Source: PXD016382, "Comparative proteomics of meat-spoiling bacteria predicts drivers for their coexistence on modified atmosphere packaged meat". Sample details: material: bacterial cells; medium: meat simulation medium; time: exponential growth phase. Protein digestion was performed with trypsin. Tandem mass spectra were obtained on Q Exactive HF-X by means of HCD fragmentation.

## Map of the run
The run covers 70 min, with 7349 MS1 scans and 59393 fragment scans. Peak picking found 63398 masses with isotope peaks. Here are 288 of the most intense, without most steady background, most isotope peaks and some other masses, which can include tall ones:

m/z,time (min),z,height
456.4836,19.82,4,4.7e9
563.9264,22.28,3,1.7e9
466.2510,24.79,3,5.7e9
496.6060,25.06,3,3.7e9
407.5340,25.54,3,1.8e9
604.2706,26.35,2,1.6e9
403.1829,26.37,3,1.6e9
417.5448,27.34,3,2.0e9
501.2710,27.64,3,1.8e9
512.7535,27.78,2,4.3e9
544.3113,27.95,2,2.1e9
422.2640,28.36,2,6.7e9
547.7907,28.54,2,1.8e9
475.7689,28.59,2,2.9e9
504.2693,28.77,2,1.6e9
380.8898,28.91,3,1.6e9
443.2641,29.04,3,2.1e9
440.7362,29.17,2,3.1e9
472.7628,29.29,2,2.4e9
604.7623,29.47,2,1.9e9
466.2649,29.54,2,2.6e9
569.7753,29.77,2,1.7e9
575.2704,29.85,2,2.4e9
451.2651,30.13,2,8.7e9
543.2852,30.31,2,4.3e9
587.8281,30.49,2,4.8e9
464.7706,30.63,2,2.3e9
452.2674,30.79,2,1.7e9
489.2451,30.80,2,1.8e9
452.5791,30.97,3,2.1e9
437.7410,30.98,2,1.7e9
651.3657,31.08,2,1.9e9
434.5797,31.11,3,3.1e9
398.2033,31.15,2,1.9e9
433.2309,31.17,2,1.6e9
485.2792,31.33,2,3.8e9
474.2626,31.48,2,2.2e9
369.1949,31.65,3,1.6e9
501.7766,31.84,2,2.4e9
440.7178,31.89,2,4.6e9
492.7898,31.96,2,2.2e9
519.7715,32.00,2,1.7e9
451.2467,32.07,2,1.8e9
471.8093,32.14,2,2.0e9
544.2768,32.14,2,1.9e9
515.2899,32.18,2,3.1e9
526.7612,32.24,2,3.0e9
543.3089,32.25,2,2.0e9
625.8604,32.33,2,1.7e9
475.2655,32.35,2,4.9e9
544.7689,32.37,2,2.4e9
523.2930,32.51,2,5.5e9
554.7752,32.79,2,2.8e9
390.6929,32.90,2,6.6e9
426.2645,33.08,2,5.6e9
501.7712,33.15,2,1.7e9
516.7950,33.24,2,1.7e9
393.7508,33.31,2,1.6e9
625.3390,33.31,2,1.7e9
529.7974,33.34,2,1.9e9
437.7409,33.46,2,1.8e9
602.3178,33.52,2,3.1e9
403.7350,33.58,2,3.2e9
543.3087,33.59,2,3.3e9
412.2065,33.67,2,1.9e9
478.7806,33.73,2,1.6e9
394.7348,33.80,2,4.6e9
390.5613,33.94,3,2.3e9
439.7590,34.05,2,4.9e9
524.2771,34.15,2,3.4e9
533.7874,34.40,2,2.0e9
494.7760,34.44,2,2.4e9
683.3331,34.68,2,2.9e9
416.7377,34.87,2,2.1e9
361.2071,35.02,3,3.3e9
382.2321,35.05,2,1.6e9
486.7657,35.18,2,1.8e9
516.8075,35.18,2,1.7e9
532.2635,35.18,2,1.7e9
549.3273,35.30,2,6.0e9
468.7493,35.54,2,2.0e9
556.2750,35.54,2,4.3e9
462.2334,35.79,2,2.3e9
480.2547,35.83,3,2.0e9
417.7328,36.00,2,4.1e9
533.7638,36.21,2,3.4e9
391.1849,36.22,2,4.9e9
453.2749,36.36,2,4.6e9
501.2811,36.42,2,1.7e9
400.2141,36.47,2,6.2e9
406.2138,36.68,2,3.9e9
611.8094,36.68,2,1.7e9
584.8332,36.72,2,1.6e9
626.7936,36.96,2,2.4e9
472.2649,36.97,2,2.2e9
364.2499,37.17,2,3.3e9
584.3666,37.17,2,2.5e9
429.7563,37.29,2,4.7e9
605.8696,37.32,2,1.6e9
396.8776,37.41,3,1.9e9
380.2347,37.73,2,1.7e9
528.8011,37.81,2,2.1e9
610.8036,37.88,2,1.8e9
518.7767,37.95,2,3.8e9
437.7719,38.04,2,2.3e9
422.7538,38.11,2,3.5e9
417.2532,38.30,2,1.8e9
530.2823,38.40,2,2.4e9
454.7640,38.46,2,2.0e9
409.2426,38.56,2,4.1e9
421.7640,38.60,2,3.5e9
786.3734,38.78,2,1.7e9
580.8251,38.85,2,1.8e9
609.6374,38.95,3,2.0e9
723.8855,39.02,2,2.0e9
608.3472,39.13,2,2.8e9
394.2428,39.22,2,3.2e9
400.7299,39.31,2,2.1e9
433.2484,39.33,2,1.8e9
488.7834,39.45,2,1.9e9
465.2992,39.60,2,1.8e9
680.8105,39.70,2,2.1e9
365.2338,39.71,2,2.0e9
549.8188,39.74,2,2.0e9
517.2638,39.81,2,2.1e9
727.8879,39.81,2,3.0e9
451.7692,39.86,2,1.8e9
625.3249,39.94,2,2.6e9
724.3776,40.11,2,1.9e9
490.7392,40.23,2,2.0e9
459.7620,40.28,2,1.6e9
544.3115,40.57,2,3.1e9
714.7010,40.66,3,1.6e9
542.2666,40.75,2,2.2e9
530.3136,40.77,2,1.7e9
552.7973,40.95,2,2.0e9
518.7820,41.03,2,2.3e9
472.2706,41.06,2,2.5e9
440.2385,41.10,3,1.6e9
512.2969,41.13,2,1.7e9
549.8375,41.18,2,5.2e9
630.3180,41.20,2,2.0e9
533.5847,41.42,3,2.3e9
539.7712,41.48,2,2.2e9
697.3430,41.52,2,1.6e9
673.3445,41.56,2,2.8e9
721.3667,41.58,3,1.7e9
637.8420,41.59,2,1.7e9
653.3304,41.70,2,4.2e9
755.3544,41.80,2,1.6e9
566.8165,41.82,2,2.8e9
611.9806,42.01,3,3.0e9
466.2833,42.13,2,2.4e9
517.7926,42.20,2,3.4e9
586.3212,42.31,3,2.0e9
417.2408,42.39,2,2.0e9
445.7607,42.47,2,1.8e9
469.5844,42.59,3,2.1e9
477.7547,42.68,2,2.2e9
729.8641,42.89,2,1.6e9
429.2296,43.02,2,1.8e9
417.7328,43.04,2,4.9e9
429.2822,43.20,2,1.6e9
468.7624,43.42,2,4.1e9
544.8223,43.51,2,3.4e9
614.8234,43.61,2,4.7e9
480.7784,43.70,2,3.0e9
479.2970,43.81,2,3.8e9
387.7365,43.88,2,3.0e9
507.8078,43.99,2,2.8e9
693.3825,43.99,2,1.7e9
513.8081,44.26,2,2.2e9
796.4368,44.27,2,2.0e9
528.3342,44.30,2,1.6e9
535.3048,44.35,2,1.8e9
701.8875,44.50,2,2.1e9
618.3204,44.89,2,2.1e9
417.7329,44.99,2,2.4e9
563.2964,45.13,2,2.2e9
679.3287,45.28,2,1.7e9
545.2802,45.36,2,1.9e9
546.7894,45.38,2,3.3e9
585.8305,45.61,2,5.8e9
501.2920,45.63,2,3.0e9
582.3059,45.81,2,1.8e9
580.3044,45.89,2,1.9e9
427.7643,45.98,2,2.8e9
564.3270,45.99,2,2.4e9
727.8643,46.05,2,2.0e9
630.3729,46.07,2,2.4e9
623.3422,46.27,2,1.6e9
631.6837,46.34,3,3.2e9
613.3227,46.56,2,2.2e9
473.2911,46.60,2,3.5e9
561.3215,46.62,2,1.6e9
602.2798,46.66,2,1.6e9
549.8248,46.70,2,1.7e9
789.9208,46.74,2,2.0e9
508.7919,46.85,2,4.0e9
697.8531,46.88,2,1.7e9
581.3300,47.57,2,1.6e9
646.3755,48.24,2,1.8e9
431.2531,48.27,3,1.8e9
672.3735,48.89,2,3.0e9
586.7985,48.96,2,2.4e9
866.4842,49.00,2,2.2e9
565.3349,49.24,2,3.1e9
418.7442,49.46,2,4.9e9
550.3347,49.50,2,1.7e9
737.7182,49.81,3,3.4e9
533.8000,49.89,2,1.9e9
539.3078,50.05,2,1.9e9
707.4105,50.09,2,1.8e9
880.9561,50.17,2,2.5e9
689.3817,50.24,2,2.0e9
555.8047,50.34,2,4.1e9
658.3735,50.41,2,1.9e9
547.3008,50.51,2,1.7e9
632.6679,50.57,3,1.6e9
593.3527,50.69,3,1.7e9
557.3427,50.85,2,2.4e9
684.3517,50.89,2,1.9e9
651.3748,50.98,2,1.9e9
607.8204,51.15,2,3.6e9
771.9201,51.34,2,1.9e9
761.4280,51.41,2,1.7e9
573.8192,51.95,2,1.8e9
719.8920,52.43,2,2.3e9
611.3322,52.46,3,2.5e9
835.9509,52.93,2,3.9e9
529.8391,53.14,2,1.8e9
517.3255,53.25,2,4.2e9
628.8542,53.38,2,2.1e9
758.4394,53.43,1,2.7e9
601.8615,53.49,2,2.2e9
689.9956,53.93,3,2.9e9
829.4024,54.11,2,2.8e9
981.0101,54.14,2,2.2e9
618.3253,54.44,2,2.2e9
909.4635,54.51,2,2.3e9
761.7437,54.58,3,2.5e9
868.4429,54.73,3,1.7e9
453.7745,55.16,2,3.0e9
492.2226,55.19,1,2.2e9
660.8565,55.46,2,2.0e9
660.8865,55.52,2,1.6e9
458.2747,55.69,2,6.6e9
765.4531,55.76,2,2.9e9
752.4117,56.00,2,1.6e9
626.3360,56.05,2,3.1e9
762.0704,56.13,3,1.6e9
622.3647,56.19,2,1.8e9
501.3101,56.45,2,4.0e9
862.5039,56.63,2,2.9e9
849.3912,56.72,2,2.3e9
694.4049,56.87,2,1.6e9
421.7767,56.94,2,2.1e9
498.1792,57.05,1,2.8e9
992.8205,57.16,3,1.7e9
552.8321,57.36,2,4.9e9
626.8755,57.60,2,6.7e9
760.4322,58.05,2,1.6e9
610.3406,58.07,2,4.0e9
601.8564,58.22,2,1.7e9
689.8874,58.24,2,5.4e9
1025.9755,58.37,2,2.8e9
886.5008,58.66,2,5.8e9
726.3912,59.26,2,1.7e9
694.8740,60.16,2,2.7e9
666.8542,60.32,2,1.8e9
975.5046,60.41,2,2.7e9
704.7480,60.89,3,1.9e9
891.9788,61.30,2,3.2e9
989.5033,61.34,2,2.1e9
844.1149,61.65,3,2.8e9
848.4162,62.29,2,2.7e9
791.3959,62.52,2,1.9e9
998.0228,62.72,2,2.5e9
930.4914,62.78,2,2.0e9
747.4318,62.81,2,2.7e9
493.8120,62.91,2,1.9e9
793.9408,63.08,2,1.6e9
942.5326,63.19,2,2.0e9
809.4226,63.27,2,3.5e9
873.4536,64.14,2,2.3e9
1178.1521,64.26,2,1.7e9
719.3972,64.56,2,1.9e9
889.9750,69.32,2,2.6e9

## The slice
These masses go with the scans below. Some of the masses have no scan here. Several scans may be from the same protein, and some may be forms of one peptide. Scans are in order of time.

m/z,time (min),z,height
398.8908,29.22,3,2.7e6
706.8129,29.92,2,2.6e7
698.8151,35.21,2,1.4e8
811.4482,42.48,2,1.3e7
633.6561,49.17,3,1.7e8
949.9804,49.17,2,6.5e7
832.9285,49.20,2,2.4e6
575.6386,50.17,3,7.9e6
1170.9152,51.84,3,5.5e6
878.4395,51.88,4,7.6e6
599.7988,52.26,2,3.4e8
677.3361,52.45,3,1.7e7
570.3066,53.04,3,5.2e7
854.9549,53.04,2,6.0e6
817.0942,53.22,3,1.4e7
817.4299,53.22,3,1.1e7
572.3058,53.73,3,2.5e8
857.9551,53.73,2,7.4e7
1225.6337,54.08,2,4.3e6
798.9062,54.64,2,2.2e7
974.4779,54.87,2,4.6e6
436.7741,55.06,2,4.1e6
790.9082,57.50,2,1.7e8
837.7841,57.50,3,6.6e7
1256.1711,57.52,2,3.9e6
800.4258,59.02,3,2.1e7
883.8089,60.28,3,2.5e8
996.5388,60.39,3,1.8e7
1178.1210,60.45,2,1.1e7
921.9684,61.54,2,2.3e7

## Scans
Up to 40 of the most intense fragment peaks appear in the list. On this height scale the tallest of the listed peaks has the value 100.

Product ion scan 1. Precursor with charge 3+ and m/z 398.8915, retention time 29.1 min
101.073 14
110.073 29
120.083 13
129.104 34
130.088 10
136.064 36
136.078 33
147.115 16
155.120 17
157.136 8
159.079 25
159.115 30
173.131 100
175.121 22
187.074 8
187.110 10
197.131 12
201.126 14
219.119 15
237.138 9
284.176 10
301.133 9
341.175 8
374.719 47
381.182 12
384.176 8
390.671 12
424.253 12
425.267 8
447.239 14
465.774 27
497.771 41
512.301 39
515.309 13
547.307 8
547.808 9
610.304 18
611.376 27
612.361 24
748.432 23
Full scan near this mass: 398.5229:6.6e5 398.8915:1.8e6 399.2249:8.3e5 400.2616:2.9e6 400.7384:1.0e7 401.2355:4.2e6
Top hit: TVM(+15.99)VHVSHLR
Probability correct: 0.99
Annotated peaks: 110.073 imm(H) | 159.115 int VS-CO | 173.131 a2 | 175.121 y1 | 187.110 int VS | 201.126 b2 | 237.138 int VH | 374.719 y6(2+) | 384.176 int M(+15.99)VH | 424.253 y7(2+) | 425.267 y3 | 465.774 y8-CH4SO(2+) | 497.771 y8(2+) | 512.301 y4 | 515.309 y9-CH4SO(2+) | 547.307 y9(2+) | 547.808 y9(2+)+i | 611.376 y5 | 748.432 y6

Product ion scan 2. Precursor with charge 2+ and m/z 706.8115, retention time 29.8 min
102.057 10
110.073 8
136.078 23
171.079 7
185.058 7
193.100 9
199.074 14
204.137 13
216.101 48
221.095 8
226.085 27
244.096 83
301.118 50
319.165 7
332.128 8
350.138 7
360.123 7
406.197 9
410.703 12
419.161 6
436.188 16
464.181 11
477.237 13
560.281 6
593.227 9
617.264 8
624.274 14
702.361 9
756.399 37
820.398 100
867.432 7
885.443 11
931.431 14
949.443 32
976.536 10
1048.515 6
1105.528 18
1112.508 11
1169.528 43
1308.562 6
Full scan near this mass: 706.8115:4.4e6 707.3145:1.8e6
Top hit: NEGYEPVM(+15.99)ASDGK
Probability correct: 0.99
Annotated peaks: 102.057 imm(E) | 136.078 imm(Y) | 193.100 int GY-CO | 204.137 y2 | 216.101 a2 | 221.095 int GY | 226.085 b2-H2O | 244.096 b2 | 301.118 b3 | 319.165 y3 | 332.128 int EGY-H2O | 350.138 int EGY | 406.197 y4 | 410.703 y8(2+) | 436.188 a4 | 464.181 b4 | 477.237 y5 | 593.227 b5 | 617.264 int PVM(+15.99)ASD | 624.274 y6 | 756.399 y8-CH4SO | 820.398 y8 | 885.443 y9-CH4SO | 931.431 y9-H2O | 949.443 y9 | 1048.515 y10-CH4SO | 1105.528 y11-CH4SO | 1112.508 y10 | 1169.528 y11

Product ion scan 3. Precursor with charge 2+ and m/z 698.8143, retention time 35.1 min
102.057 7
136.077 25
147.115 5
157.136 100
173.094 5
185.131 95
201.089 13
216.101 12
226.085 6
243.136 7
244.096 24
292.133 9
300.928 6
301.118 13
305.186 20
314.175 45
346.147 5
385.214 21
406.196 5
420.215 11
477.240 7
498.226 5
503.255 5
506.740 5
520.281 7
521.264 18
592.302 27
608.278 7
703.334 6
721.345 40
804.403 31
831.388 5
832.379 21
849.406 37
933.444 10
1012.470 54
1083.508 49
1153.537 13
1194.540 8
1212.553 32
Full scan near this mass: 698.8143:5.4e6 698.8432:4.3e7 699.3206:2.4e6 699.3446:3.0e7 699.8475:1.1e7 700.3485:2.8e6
Relative to scan 2, this peptide measures about 15.99 Da lighter. The peaks in common include scan 2's b2, b3, y4 and y5. Shifted by that mass: scan 2's y6 to 608.278, y8 to 804.403, y9 to 933.444, y11 to 1153.537.
Top hit: NEGYEPVMASDGK
Probability correct: 0.99
Annotated peaks: 102.057 imm(E) | 136.077 imm(Y) | 147.115 y1 | 216.101 a2 | 226.085 b2-H2O | 244.096 b2 | 301.118 b3 | 406.196 y4 | 477.240 y5 | 608.278 y6 | 804.403 y8 | 933.444 y9 | 1153.537 y11
Likely interfering peptide: ALEAYQEATDGTK [z=2] - 185.131 b2 | 305.186 y3 | 314.175 b3 | 385.214 b4 | 420.215 y4 | 521.264 y5 | 592.302 y6 | 721.345 y7 | 849.406 y8 | 1012.470 y9 | 1083.508 y10 | 1212.553 y11

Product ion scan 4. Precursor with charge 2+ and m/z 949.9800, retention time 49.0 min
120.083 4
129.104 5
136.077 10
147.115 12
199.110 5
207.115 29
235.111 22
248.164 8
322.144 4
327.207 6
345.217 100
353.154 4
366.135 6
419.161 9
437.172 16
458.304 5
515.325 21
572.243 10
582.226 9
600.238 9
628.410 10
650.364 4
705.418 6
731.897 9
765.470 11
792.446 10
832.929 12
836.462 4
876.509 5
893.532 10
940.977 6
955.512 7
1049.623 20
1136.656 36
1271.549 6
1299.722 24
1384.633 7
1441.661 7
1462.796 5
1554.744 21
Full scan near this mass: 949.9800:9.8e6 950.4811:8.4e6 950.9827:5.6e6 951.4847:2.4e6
Top hit: SFSDYYSGVQHIGIPTK
Probability correct: 0.99
Annotated peaks: 120.083 imm(F) | 129.104 y1-H2O | 136.077 imm(Y) | 147.115 y1 | 199.110 int PT | 207.115 a2 | 235.111 b2 | 248.164 y2 | 322.144 b3 | 327.207 y3-H2O | 345.217 y3 | 366.135 int SDY | 419.161 b4-H2O | 437.172 b4 | 458.304 y4 | 515.325 y5 | 572.243 a5 | 582.226 b5-H2O | 600.238 b5 | 628.410 y6 | 650.364 y12(2+) | 731.897 y13(2+) | 765.470 y7 | 832.929 y15(2+) | 876.509 y8-NH3 | 893.532 y8 | 940.977 precursor-H2O(2+) | 1049.623 y10 | 1136.656 y11 | 1271.549 b11 | 1299.722 y12 | 1384.633 b12 | 1441.661 b13 | 1462.796 y13 | 1554.744 b14

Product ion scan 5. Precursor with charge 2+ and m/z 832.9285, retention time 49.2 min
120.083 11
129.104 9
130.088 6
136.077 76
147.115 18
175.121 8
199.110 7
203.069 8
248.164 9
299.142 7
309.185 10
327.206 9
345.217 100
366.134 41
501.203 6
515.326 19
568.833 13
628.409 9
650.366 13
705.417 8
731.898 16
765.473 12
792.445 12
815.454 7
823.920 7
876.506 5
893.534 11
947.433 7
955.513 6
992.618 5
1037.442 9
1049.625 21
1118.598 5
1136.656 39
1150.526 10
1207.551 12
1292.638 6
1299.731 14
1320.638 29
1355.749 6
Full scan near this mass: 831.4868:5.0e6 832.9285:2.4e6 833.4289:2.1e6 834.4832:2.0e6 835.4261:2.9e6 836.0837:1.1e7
Compared with scan 4, this peptide measures about 234.10 Da lighter. Recurring here: that scan's y6, y7, y8, y10, y11, y12, y12(2+) and y13(2+). Shifted by that mass: that scan's b4 to 203.069 (b2 here), b5 to 366.134 (b3 here), b11 to 1037.442 (b9 here), b12 to 1150.526 (b10 here), b13 to 1207.551 (b11 here).
Top hit: SDYYSGVQHIGIPTK
Probability correct: 0.99
Annotated peaks: 129.104 y1-H2O | 130.088 y1-NH3 | 136.077 imm(Y) | 147.115 y1 | 199.110 int PT | 203.069 b2 | 248.164 y2 | 327.206 y3-H2O | 345.217 y3 | 366.134 b3 | 515.326 y5 | 568.833 y11(2+) | 628.409 y6 | 650.366 y12(2+) | 731.898 y13(2+) | 765.473 y7 | 823.920 precursor-H2O(2+) | 876.506 y8-NH3 | 893.534 y8 | 1037.442 b9 | 1049.625 y10 | 1136.656 y11 | 1150.526 b10 | 1207.551 b11 | 1292.638 a12 | 1299.731 y12 | 1320.638 b12

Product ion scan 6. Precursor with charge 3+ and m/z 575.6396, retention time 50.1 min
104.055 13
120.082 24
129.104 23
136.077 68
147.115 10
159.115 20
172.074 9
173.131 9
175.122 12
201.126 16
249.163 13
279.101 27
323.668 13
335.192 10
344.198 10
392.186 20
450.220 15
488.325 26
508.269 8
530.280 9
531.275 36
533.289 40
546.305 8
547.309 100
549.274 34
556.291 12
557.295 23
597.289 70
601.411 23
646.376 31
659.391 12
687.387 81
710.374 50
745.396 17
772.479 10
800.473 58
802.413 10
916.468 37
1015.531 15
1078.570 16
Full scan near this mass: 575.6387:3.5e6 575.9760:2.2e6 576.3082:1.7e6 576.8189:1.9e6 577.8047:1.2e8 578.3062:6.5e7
Top hit: KTGDFPVGNVIFM(+15.99)QR
Probability correct: 0.99
Annotated peaks: 104.055 imm(M) | 120.082 imm(F) | 175.122 y1 | 323.668 b6(2+) | 344.198 int FPV | 450.220 y3 | 508.269 b10(2+) | 533.289 y4-CH4SO | 549.274 b5 | 597.289 y4 | 646.376 y5-CH4SO | 710.374 y5 | 745.396 b7 | 802.413 b8 | 916.468 b9 | 1015.531 b10

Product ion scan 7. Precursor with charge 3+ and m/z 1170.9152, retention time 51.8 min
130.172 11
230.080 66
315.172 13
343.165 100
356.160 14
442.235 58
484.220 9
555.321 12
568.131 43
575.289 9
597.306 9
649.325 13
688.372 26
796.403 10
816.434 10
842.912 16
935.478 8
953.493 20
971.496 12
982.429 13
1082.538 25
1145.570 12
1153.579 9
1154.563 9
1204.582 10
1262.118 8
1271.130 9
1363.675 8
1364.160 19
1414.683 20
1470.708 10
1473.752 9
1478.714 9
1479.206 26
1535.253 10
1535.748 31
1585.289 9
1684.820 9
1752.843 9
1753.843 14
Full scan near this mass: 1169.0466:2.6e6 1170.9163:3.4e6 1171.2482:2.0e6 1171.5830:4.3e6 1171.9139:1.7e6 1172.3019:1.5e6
Top hit: DNLVIETWQQDEVAGKPGAINHISMDTTNADK
Probability correct: 0.90
Annotated peaks: 230.080 b2 | 315.172 a3 | 343.165 b3 | 442.235 b4 | 555.321 b5 | 649.325 y6 | 842.912 y16(2+) | 935.478 y18(2+) | 953.493 b8-H2O | 971.496 b8 | 982.429 y9 | 1082.538 b9-NH3 | 1262.118 y24-NH3(2+) | 1363.675 y25(2+) | 1478.714 y27(2+) | 1479.206 y27(2+)+i | 1535.253 y28(2+) | 1535.748 y28(2+)+i | 1684.820 y16

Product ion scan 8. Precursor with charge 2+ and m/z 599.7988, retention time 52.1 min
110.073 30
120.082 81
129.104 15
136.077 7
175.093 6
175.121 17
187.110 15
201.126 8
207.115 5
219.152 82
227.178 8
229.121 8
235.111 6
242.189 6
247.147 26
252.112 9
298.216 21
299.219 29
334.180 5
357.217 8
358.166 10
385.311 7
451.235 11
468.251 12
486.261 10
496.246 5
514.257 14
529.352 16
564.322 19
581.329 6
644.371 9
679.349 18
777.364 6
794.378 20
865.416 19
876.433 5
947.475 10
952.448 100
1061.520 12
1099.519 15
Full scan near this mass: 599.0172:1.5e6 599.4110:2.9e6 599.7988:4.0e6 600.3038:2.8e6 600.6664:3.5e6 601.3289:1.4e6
Top hit: VFSADDIFER
Probability correct: 0.99
Annotated peaks: 120.082 imm(F) | 175.121 y1 | 201.126 int DI-CO | 207.115 int FS-CO | 219.152 a2 | 229.121 int DI | 235.111 int FS | 247.147 b2 | 334.180 b3 | 451.235 y3 | 564.322 y4 | 679.349 y5 | 794.378 y6 | 865.416 y7 | 952.448 y8 | 1099.519 y9

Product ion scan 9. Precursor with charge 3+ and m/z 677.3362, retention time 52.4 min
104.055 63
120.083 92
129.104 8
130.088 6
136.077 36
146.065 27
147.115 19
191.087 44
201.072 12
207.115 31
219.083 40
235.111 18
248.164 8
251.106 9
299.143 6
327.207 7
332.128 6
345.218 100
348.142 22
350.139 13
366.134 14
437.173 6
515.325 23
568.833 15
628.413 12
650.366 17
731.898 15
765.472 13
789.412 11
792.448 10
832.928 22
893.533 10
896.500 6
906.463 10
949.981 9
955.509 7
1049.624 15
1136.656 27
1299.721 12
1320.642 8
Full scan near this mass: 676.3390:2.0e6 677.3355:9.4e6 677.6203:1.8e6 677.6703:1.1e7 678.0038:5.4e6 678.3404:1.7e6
Compared with scan 4, the neutral mass is about 131.04 Da heavier. Shared peaks include scan 4's y7, y8, y10, y11, y12, y12(2+), y13(2+) and y15(2+).
Top hit: MSFSDYYSGVQHIGIPTK
Probability correct: 0.99
Annotated peaks: 104.055 imm(M) | 120.083 imm(F) | 129.104 y1-H2O | 130.088 y1-NH3 | 136.077 imm(Y) | 147.115 y1 | 191.087 a2 | 201.072 b2-H2O | 207.115 int SF-CO | 219.083 b2 | 235.111 int SF | 248.164 y2 | 251.106 int YS | 327.207 y3-H2O | 332.128 int FSD-H2O | 345.218 y3 | 348.142 b3-H2O | 350.139 int FSD | 366.134 int SDY | 437.173 int SFSD | 515.325 y5 | 568.833 y11(2+) | 628.413 y6 | 650.366 y12(2+) | 731.898 y13(2+) | 765.472 y7 | 789.412 y14(2+) | 832.928 y15(2+) | 893.533 y8 | 906.463 y16(2+) | 949.981 y17(2+) | 1049.624 y10 | 1136.656 y11 | 1299.721 y12

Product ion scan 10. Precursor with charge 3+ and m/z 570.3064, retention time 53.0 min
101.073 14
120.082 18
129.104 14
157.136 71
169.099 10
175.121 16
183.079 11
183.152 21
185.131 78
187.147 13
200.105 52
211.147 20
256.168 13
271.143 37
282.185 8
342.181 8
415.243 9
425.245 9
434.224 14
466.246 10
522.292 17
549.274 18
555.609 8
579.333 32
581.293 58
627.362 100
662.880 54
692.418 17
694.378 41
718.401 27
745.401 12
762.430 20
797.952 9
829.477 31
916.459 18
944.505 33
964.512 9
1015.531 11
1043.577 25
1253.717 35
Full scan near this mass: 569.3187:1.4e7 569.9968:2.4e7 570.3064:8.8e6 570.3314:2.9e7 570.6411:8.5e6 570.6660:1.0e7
Relative to scan 6, the neutral mass is about 16.00 Da lighter. Shared peaks include that scan's b5, b7, b9, b10 and y1. Shifted by that mass: that scan's y3 to 434.224, y4 to 581.293, y5 to 694.378.
Top hit: KTGDFPVGNVIFMQR
Probability correct: 0.99
Annotated peaks: 101.073 imm(Q) | 120.082 imm(F) | 175.121 y1 | 271.143 int VGN | 434.224 y3 | 549.274 b5 | 581.293 y4 | 694.378 y5 | 745.401 b7 | 916.459 b9 | 964.512 y8 | 1015.531 b10
Likely interfering peptide: LAAQAPIVDHILQYR [z=3] - 185.131 b2 | 256.168 b3 | 466.246 y3 | 579.333 y4 | 692.418 y5 | 829.477 y6 | 944.505 y7 | 1043.577 y8 | 1253.717 y10

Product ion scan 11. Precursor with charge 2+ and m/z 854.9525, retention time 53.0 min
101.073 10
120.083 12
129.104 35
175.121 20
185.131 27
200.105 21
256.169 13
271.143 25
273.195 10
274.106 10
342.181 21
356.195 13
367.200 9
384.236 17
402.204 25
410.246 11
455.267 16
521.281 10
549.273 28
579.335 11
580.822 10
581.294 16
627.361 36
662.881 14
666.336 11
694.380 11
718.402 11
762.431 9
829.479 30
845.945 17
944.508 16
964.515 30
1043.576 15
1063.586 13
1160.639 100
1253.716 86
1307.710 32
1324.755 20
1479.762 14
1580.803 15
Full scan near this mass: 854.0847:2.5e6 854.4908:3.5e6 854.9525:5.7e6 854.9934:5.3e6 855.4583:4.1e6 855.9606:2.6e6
The same neutral mass as scan 10, at another charge and at about the same time. Recurring here: that scan's b5, y1, y4, y5 and y8.
Top hit: KTGDFPVGNVIFMQR
Probability correct: 0.90
Annotated peaks: 101.073 imm(Q) | 120.083 imm(F) | 175.121 y1 | 271.143 int VGN | 274.106 int TGD | 402.204 b4 | 521.281 a5 | 549.273 b5 | 580.822 y10(2+) | 581.294 y4 | 694.380 y5 | 845.945 precursor-H2O(2+) | 964.515 y8 | 1063.586 y9 | 1160.639 y10 | 1307.710 y11 | 1479.762 y13 | 1580.803 y14
Likely interfering peptide: LAAQAPIVDHILQYR [z=2] - 185.131 b2 | 256.169 b3 | 455.267 b5 | 579.335 y4 | 829.479 y6 | 944.508 y7 | 1043.576 y8 | 1253.716 y10 | 1324.755 y11

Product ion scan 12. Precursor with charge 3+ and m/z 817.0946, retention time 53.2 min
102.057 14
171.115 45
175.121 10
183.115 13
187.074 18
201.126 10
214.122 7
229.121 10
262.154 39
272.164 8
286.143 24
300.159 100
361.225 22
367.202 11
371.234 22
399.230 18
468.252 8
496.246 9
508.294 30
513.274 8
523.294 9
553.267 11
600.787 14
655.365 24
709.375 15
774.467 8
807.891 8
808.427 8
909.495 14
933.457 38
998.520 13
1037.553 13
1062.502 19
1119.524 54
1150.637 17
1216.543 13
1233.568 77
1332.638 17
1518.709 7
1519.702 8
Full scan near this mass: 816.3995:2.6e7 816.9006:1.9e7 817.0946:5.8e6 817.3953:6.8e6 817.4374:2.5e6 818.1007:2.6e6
Top hit: DKIEEATNGNQVIQTVWGVGYK
Probability correct: 0.90
Annotated peaks: 102.057 imm(E) | 262.154 y5(2+) | 367.202 y3 | 468.252 b4-H2O | 523.294 y5 | 600.787 b11(2+) | 709.375 y6 | 909.495 y8 | 1037.553 y9 | 1150.637 y10
Likely interfering peptide: IGEVNGEDYFFVSR [z=2] - 171.115 b2 | 175.121 y1 | 300.159 b3 | 361.225 y3 | 399.230 b4 | 508.294 y4 | 513.274 b5 | 655.365 y5 | 933.457 y7 | 1062.502 y8 | 1119.524 y9 | 1233.568 y10 | 1332.638 y11 | 1518.709 y13

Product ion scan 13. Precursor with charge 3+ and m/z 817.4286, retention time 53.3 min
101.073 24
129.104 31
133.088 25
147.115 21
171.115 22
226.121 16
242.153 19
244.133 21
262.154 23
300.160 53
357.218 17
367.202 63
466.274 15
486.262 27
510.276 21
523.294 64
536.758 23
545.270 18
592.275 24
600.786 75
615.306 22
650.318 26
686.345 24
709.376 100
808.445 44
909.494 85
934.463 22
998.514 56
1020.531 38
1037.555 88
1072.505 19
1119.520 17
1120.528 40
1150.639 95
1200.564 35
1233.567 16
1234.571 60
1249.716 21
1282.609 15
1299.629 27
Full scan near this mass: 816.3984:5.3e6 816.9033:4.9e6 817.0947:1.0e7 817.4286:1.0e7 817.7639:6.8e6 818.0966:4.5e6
Top hit: DKIEEATNGNQVIQTVWGVGYK as its M+1 isotope
Probability correct: 0.90
Annotated peaks: 101.073 imm(Q) | 129.104 y1-H2O | 147.115 y1 | 226.121 b2-H2O | 242.153 int IQ | 244.133 b2 | 262.154 y5(2+) | 357.218 b3 | 367.202 y3 | 466.274 y4 | 486.262 b4 | 510.276 y9-H2O(2+) | 523.294 y5 | 536.758 b10(2+) | 592.275 b11-NH3(2+) | 600.786 b11(2+) | 615.306 b5 | 650.318 b12(2+) | 686.345 b6 | 709.376 y6 | 808.445 y7 | 909.494 y8 | 1020.531 y9-NH3 | 1037.555 y9 | 1072.505 b10 | 1150.639 y10 | 1200.564 b11 | 1249.716 y11 | 1282.609 b12-NH3 | 1299.629 b12

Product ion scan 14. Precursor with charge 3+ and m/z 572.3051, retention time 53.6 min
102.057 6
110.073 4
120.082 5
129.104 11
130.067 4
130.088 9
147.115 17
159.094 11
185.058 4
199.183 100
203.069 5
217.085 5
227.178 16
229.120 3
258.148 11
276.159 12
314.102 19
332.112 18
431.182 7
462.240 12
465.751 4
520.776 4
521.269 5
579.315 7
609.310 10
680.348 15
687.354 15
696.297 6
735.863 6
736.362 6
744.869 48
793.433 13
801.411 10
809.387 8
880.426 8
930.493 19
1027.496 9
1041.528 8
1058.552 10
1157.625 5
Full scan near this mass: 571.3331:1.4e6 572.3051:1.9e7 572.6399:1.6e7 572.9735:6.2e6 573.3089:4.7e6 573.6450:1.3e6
Top hit: LIDSEVQHLAFWEK
Probability correct: 0.99
Annotated peaks: 102.057 imm(E) | 110.073 imm(H) | 120.082 imm(F) | 129.104 y1-H2O | 130.088 y1-NH3 | 147.115 y1 | 159.094 imm(W) | 185.058 int DS-H2O | 199.183 a2 | 203.069 int DS | 217.085 int SE | 227.178 b2 | 229.120 int ID | 258.148 y2-H2O | 276.159 y2 | 314.102 int DSE-H2O | 332.112 int DSE | 431.182 int DSEV | 462.240 y3 | 465.751 y7(2+) | 520.776 y8-H2O(2+) | 521.269 y8-NH3(2+) | 579.315 y9(2+) | 609.310 y4 | 680.348 y5 | 687.354 y11(2+) | 735.863 y12-H2O(2+) | 736.362 y12-NH3(2+) | 744.869 y12(2+) | 793.433 y6 | 801.411 y13(2+) | 930.493 y7 | 1041.528 y8-NH3 | 1058.552 y8 | 1157.625 y9

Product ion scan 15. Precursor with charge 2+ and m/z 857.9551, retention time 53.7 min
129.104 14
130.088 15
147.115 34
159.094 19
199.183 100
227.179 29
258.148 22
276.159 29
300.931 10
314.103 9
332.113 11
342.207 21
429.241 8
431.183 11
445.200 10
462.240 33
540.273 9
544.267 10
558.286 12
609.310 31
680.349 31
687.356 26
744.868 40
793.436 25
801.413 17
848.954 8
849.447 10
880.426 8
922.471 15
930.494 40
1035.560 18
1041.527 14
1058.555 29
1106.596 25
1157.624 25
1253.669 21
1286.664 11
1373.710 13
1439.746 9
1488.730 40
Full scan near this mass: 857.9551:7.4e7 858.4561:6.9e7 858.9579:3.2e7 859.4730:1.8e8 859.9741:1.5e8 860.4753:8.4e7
The same neutral mass as scan 14, in a different charge state and at about the same time. The peaks in common include that scan's y5, y6, y7, y8, y9, y11(2+), y12(2+) and y13(2+).
Top hit: LIDSEVQHLAFWEK
Probability correct: 0.99
Annotated peaks: 129.104 y1-H2O | 130.088 y1-NH3 | 147.115 y1 | 159.094 imm(W) | 199.183 a2 | 227.179 b2 | 258.148 y2-H2O | 276.159 y2 | 314.103 int DSE-H2O | 332.113 int DSE | 342.207 b3 | 429.241 b4 | 431.183 int DSEV | 445.200 int IDSE | 462.240 y3 | 540.273 b5-H2O | 558.286 b5 | 609.310 y4 | 680.349 y5 | 687.356 y11(2+) | 744.868 y12(2+) | 793.436 y6 | 801.413 y13(2+) | 848.954 precursor-H2O(2+) | 849.447 precursor-NH3(2+) | 922.471 b8 | 930.494 y7 | 1035.560 b9 | 1041.527 y8-NH3 | 1058.555 y8 | 1106.596 b10 | 1157.624 y9 | 1253.669 b11 | 1286.664 y10 | 1373.710 y11 | 1439.746 b12 | 1488.730 y12

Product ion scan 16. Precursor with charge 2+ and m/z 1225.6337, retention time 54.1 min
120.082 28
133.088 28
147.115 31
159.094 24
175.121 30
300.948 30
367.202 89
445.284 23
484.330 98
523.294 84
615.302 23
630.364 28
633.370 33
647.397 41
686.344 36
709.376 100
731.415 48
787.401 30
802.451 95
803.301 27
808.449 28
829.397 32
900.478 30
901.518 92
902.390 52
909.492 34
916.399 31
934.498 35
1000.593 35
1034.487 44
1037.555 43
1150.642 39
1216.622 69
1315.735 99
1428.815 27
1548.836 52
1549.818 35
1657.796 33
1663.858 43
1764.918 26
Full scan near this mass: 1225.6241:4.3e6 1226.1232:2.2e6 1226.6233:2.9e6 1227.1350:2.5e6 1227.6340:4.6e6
Top hit: DKIEEATNGDQVIQTVWGVGYK
Probability correct: 0.99
Annotated peaks: 147.115 y1 | 159.094 imm(W) | 367.202 y3 | 523.294 y5 | 615.302 b5 | 686.344 b6 | 709.376 y6 | 787.401 b7 | 808.449 y7 | 909.492 y8 | 1037.555 y9 | 1150.642 y10 | 1216.622 precursor-H2O(2+) | 1549.818 y14 | 1663.858 y15 | 1764.918 y16

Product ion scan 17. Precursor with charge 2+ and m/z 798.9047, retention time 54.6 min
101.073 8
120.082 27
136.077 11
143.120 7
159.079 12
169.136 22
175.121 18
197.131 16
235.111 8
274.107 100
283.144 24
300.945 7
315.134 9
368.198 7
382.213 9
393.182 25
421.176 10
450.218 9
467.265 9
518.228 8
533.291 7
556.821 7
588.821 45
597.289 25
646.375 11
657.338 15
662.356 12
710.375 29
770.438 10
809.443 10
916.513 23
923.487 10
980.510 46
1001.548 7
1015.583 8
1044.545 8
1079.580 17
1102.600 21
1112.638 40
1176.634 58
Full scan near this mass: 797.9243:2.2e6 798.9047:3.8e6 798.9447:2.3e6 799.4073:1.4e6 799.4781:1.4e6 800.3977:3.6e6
Compared with scan 6, this peptide measures about 128.10 Da lighter. Recurring here: that scan's y1, y3, y4 and y5. Moved by the same mass: that scan's b5 to 421.176 (b4 here).
Top hit: TGDFPVGNVIFM(+15.99)QR
Probability correct: 0.99
Annotated peaks: 101.073 imm(Q) | 120.082 imm(F) | 159.079 b2 | 169.136 int PV-CO | 175.121 y1 | 197.131 int PV | 274.107 b3 | 368.198 int PVGN | 393.182 a4 | 421.176 b4 | 450.218 y3 | 467.265 int PVGNV | 518.228 b5 | 533.291 y4-CH4SO | 556.821 y10-CH4SO(2+) | 588.821 y10(2+) | 597.289 y4 | 646.375 y5-CH4SO | 662.356 y11(2+) | 710.375 y5 | 809.443 y6 | 916.513 y8-CH4SO | 923.487 y7 | 980.510 y8 | 1015.583 y9-CH4SO | 1079.580 y9 | 1112.638 y10-CH4SO | 1176.634 y10

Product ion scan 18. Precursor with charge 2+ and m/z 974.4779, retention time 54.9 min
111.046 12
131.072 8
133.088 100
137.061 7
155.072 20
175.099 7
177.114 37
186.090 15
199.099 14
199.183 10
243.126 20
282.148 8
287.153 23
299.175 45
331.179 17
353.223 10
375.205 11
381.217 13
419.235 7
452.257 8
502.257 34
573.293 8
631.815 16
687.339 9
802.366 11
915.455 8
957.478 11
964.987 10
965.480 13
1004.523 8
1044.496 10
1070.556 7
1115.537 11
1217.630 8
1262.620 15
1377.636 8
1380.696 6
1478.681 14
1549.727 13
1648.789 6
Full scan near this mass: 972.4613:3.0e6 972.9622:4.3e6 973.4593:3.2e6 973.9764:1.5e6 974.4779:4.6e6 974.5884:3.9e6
Top hit: not identified

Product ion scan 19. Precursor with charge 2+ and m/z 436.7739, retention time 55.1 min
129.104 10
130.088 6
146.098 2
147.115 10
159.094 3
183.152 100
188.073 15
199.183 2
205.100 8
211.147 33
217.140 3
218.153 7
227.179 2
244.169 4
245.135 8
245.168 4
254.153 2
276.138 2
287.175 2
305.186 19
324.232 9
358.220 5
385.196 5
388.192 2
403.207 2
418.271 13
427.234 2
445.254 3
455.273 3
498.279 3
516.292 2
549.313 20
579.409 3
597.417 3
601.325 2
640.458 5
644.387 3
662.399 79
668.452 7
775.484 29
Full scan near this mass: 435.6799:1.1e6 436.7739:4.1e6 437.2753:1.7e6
Top hit: PILMLSAK
Probability correct: 0.99
Annotated peaks: 129.104 y1-H2O | 130.088 y1-NH3 | 147.115 y1 | 183.152 a2 | 199.183 int IL-CO | 211.147 b2 | 217.140 int LM-CO | 218.153 y2 | 227.179 int IL | 245.135 int LM | 287.175 y3-H2O | 305.186 y3 | 324.232 b3 | 358.220 int ILM | 403.207 int MLSA | 418.271 y4 | 445.254 int LMLS | 455.273 b4 | 549.313 y5 | 644.387 y6-H2O | 662.399 y6 | 775.484 y7

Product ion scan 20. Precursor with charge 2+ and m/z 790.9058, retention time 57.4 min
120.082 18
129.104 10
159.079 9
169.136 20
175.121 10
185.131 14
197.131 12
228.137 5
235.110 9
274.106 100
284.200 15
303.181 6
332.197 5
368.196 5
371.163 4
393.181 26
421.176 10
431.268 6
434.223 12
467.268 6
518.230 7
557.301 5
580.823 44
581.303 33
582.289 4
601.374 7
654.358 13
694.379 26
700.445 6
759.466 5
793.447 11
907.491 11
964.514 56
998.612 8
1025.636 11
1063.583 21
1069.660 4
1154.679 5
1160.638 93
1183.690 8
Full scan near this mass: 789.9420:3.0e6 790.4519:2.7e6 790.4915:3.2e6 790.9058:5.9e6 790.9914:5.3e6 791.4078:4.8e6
Relative to scan 17, the neutral mass is about 16.00 Da lighter. The peaks in common include scan 17's b2, b3, b4, b5 and y1. Shifted by that mass: that scan's y3 to 434.223, y5 to 694.379, y6 to 793.447, y7 to 907.491, y8 to 964.514.
Top hit: TGDFPVGNVIFMQR
Probability correct: 0.99
Annotated peaks: 120.082 imm(F) | 159.079 b2 | 169.136 int PV-CO | 175.121 y1 | 197.131 int PV | 274.106 b3 | 303.181 y2 | 368.196 int PVGN | 393.181 a4 | 421.176 b4 | 434.223 y3 | 467.268 int PVGNV | 518.230 b5 | 580.823 y10(2+) | 654.358 y11(2+) | 694.379 y5 | 793.447 y6 | 907.491 y7 | 964.514 y8 | 1063.583 y9 | 1160.638 y10

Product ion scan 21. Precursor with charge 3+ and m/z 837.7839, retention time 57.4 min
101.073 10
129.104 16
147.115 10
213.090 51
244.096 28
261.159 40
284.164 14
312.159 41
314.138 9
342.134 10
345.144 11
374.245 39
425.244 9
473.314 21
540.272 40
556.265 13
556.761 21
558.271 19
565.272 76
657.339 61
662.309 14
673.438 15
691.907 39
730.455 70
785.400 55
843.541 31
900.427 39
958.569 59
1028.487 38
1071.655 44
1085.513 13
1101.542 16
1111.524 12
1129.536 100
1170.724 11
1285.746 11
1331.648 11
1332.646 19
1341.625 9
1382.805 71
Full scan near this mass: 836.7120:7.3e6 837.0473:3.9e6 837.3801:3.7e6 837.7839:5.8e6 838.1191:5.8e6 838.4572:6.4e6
Top hit: RAENSVQDQTPDVLDIGSLVINK
Probability correct: 0.99
Annotated peaks: 101.073 imm(Q) | 129.104 y1-H2O | 147.115 y1 | 213.090 int PD | 244.096 int EN | 261.159 y2 | 312.159 int PDV | 314.138 int TPD | 345.144 int DQT | 374.245 y3 | 425.244 int PDVL | 473.314 y4 | 540.272 int PDVLD | 556.265 b10-H2O(2+) | 556.761 b10-NH3(2+) | 558.271 b5 | 565.272 b10(2+) | 657.339 b6 | 662.309 b12-H2O(2+) | 673.438 y6 | 691.907 y13(2+) | 730.455 y7 | 785.400 b7 | 843.541 y8 | 900.427 b8 | 958.569 y9 | 1028.487 b9 | 1071.655 y10 | 1101.542 a10 | 1111.524 b10-H2O | 1129.536 b10 | 1170.724 y11 | 1285.746 y12 | 1341.625 b12 | 1382.805 y13

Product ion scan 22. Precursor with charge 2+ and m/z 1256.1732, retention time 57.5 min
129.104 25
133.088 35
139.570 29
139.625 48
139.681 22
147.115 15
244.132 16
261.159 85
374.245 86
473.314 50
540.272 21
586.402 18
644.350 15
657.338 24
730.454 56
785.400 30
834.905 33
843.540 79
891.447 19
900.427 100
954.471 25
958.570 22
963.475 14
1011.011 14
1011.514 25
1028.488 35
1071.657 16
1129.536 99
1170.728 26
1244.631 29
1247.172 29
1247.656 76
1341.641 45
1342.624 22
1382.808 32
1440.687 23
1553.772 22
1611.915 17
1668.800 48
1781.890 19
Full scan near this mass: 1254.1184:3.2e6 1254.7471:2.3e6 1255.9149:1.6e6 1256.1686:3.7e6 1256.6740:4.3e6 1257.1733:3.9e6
The same neutral mass as scan 21, at another charge and at about the same time. The peaks in common include scan 21's y3, y4, y7, y8, y9, y10, y11 and y13.
Top hit: RAENSVQDQTPDVLDIGSLVINK
Probability correct: 0.99
Annotated peaks: 129.104 y1-H2O | 147.115 y1 | 244.132 y2-NH3 | 261.159 y2 | 374.245 y3 | 473.314 y4 | 540.272 int PDVLD | 586.402 y5 | 657.338 b6 | 730.454 y7 | 785.400 b7 | 834.905 b15(2+) | 843.540 y8 | 891.447 b16(2+) | 900.427 b8 | 954.471 b18-H2O(2+) | 958.570 y9 | 963.475 b18(2+) | 1011.011 b19-H2O(2+) | 1011.514 b19-H2O(2+)+i | 1028.488 b9 | 1071.657 y10 | 1129.536 b10 | 1170.728 y11 | 1247.172 precursor-H2O(2+) | 1247.656 precursor-NH3(2+) | 1382.808 y13 | 1440.687 b13 | 1553.772 b14 | 1611.915 y15 | 1668.800 b15 | 1781.890 b16

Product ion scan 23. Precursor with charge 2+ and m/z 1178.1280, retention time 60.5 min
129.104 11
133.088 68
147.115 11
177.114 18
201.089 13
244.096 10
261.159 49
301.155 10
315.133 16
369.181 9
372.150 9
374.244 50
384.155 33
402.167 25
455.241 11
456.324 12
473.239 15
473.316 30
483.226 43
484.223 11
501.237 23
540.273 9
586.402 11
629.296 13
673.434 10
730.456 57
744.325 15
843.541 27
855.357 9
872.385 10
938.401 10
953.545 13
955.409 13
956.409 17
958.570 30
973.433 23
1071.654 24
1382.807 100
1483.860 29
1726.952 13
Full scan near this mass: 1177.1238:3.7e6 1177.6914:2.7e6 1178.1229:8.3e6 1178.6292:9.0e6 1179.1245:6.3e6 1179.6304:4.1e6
Against scan 21, the neutral mass is about 156.09 Da lighter. The peaks in common include that scan's y3, y4, y6, y7, y8, y9, y10 and y13. Moved by the same mass: that scan's b7 to 629.296 (b6 here), b8 to 744.325 (b7 here), b9 to 872.385 (b8 here), b10 to 973.433 (b9 here).
Top hit: AENSVQDQTPDVLDIGSLVINK
Probability correct: 0.99
Annotated peaks: 129.104 y1-H2O | 147.115 y1 | 201.089 b2 | 244.096 int EN | 261.159 y2 | 301.155 int NSV | 315.133 b3 | 374.244 y3 | 384.155 b4-H2O | 402.167 b4 | 473.239 a5 | 473.316 y4 | 483.226 b5-H2O | 501.237 b5 | 540.273 int PDVLD | 586.402 y5 | 629.296 b6 | 673.434 y6 | 730.456 y7 | 744.325 b7 | 843.541 y8 | 855.357 b8-NH3 | 872.385 b8 | 956.409 b9-NH3 | 958.570 y9 | 973.433 b9 | 1071.654 y10 | 1382.807 y13 | 1483.860 y14 | 1726.952 y16

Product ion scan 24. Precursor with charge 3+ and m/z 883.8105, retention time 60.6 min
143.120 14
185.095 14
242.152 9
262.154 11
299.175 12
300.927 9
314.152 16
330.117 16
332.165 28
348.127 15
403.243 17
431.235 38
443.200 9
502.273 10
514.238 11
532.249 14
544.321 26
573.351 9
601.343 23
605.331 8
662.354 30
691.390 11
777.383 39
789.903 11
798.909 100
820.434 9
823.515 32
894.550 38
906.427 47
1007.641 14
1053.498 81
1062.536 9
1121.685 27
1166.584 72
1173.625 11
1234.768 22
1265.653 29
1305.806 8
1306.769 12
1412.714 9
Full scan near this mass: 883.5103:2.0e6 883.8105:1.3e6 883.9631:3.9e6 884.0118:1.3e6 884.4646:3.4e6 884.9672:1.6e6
Top hit: unassigned

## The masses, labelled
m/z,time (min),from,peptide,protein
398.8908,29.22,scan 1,TVM(+15.99)VHVSHLR,"DNA-binding response regulator, OmpR family (A0A9Q3SZC8)"
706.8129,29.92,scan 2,NEGYEPVM(+15.99)ASDGK,"DNA-binding response regulator, OmpR family (A0A9Q3SZC8)"
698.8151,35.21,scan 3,NEGYEPVMASDGK,"DNA-binding response regulator, OmpR family (A0A9Q3SZC8)"
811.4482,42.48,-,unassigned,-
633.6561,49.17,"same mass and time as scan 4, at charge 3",SFSDYYSGVQHIGIPTK,Lactoylglutathione lyase related lyase (A0A9Q3SY66)
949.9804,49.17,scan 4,SFSDYYSGVQHIGIPTK,Lactoylglutathione lyase related lyase (A0A9Q3SY66)
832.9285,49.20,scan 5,SDYYSGVQHIGIPTK,Lactoylglutathione lyase related lyase (A0A9Q3SY66)
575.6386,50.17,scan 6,KTGDFPVGNVIFM(+15.99)QR,Lactoylglutathione lyase related lyase (A0A9Q3SY66)
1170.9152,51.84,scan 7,DNLVIETWQQDEVAGKPGAINHISMDTTNADK,a variant or close relative of Lactoylglutathione lyase related lyase (A0A9Q3SY66)
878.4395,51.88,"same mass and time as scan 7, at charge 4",DNLVIETWQQDEVAGKPGAINHISMDTTNADK,a variant or close relative of Lactoylglutathione lyase related lyase (A0A9Q3SY66)
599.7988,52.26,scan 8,VFSADDIFER,"DNA-binding response regulator, OmpR family (A0A9Q3SZC8)"
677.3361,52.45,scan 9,MSFSDYYSGVQHIGIPTK,Lactoylglutathione lyase related lyase (A0A9Q3SY66)
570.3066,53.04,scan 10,KTGDFPVGNVIFMQR,Lactoylglutathione lyase related lyase (A0A9Q3SY66)
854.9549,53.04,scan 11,KTGDFPVGNVIFMQR,Lactoylglutathione lyase related lyase (A0A9Q3SY66)
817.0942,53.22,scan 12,DKIEEATNGNQVIQTVWGVGYK,"DNA-binding response regulator, OmpR family (A0A9Q3SZC8)"
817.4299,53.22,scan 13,DKIEEATNGNQVIQTVWGVGYK as its M+1 isotope,"DNA-binding response regulator, OmpR family (A0A9Q3SZC8)"
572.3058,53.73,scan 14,LIDSEVQHLAFWEK,Lactoylglutathione lyase related lyase (A0A9Q3SY66)
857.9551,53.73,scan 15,LIDSEVQHLAFWEK,Lactoylglutathione lyase related lyase (A0A9Q3SY66)
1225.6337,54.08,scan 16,DKIEEATNGDQVIQTVWGVGYK,"DNA-binding response regulator, OmpR family (A0A9Q3SZC8) (or a close relative)"
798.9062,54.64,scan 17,TGDFPVGNVIFM(+15.99)QR,Lactoylglutathione lyase related lyase (A0A9Q3SY66)
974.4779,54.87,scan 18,unassigned,-
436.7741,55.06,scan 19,PILMLSAK,"DNA-binding response regulator, OmpR family (A0A9Q3SZC8)"
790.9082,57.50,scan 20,TGDFPVGNVIFMQR,Lactoylglutathione lyase related lyase (A0A9Q3SY66)
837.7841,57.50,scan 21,RAENSVQDQTPDVLDIGSLVINK,"DNA-binding response regulator, OmpR family (A0A9Q3SZC8)"
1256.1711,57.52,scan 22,RAENSVQDQTPDVLDIGSLVINK,"DNA-binding response regulator, OmpR family (A0A9Q3SZC8)"
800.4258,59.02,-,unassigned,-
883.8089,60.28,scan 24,unassigned,-
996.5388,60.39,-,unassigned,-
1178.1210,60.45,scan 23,AENSVQDQTPDVLDIGSLVINK,"DNA-binding response regulator, OmpR family (A0A9Q3SZC8)"
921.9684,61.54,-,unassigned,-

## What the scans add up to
- Scans 1, 2, 3, 8, 12, 13, 16, 19, 21, 22 and 23: 8 peptides of DNA-binding response regulator, OmpR family (C122C_0779, A0A9Q3SZC8). These scans cover residues 22-34, 74-81, 118-140, 173-182 and 194-225 of its 229 residues. 1 of the peptides could also come from a close relative.
- Scans 4, 5, 6, 7, 9, 10, 11, 14, 15, 17 and 20: 7 peptides of Lactoylglutathione lyase related lyase (C122C_0951, A0A9Q3SY66) or of its close relatives.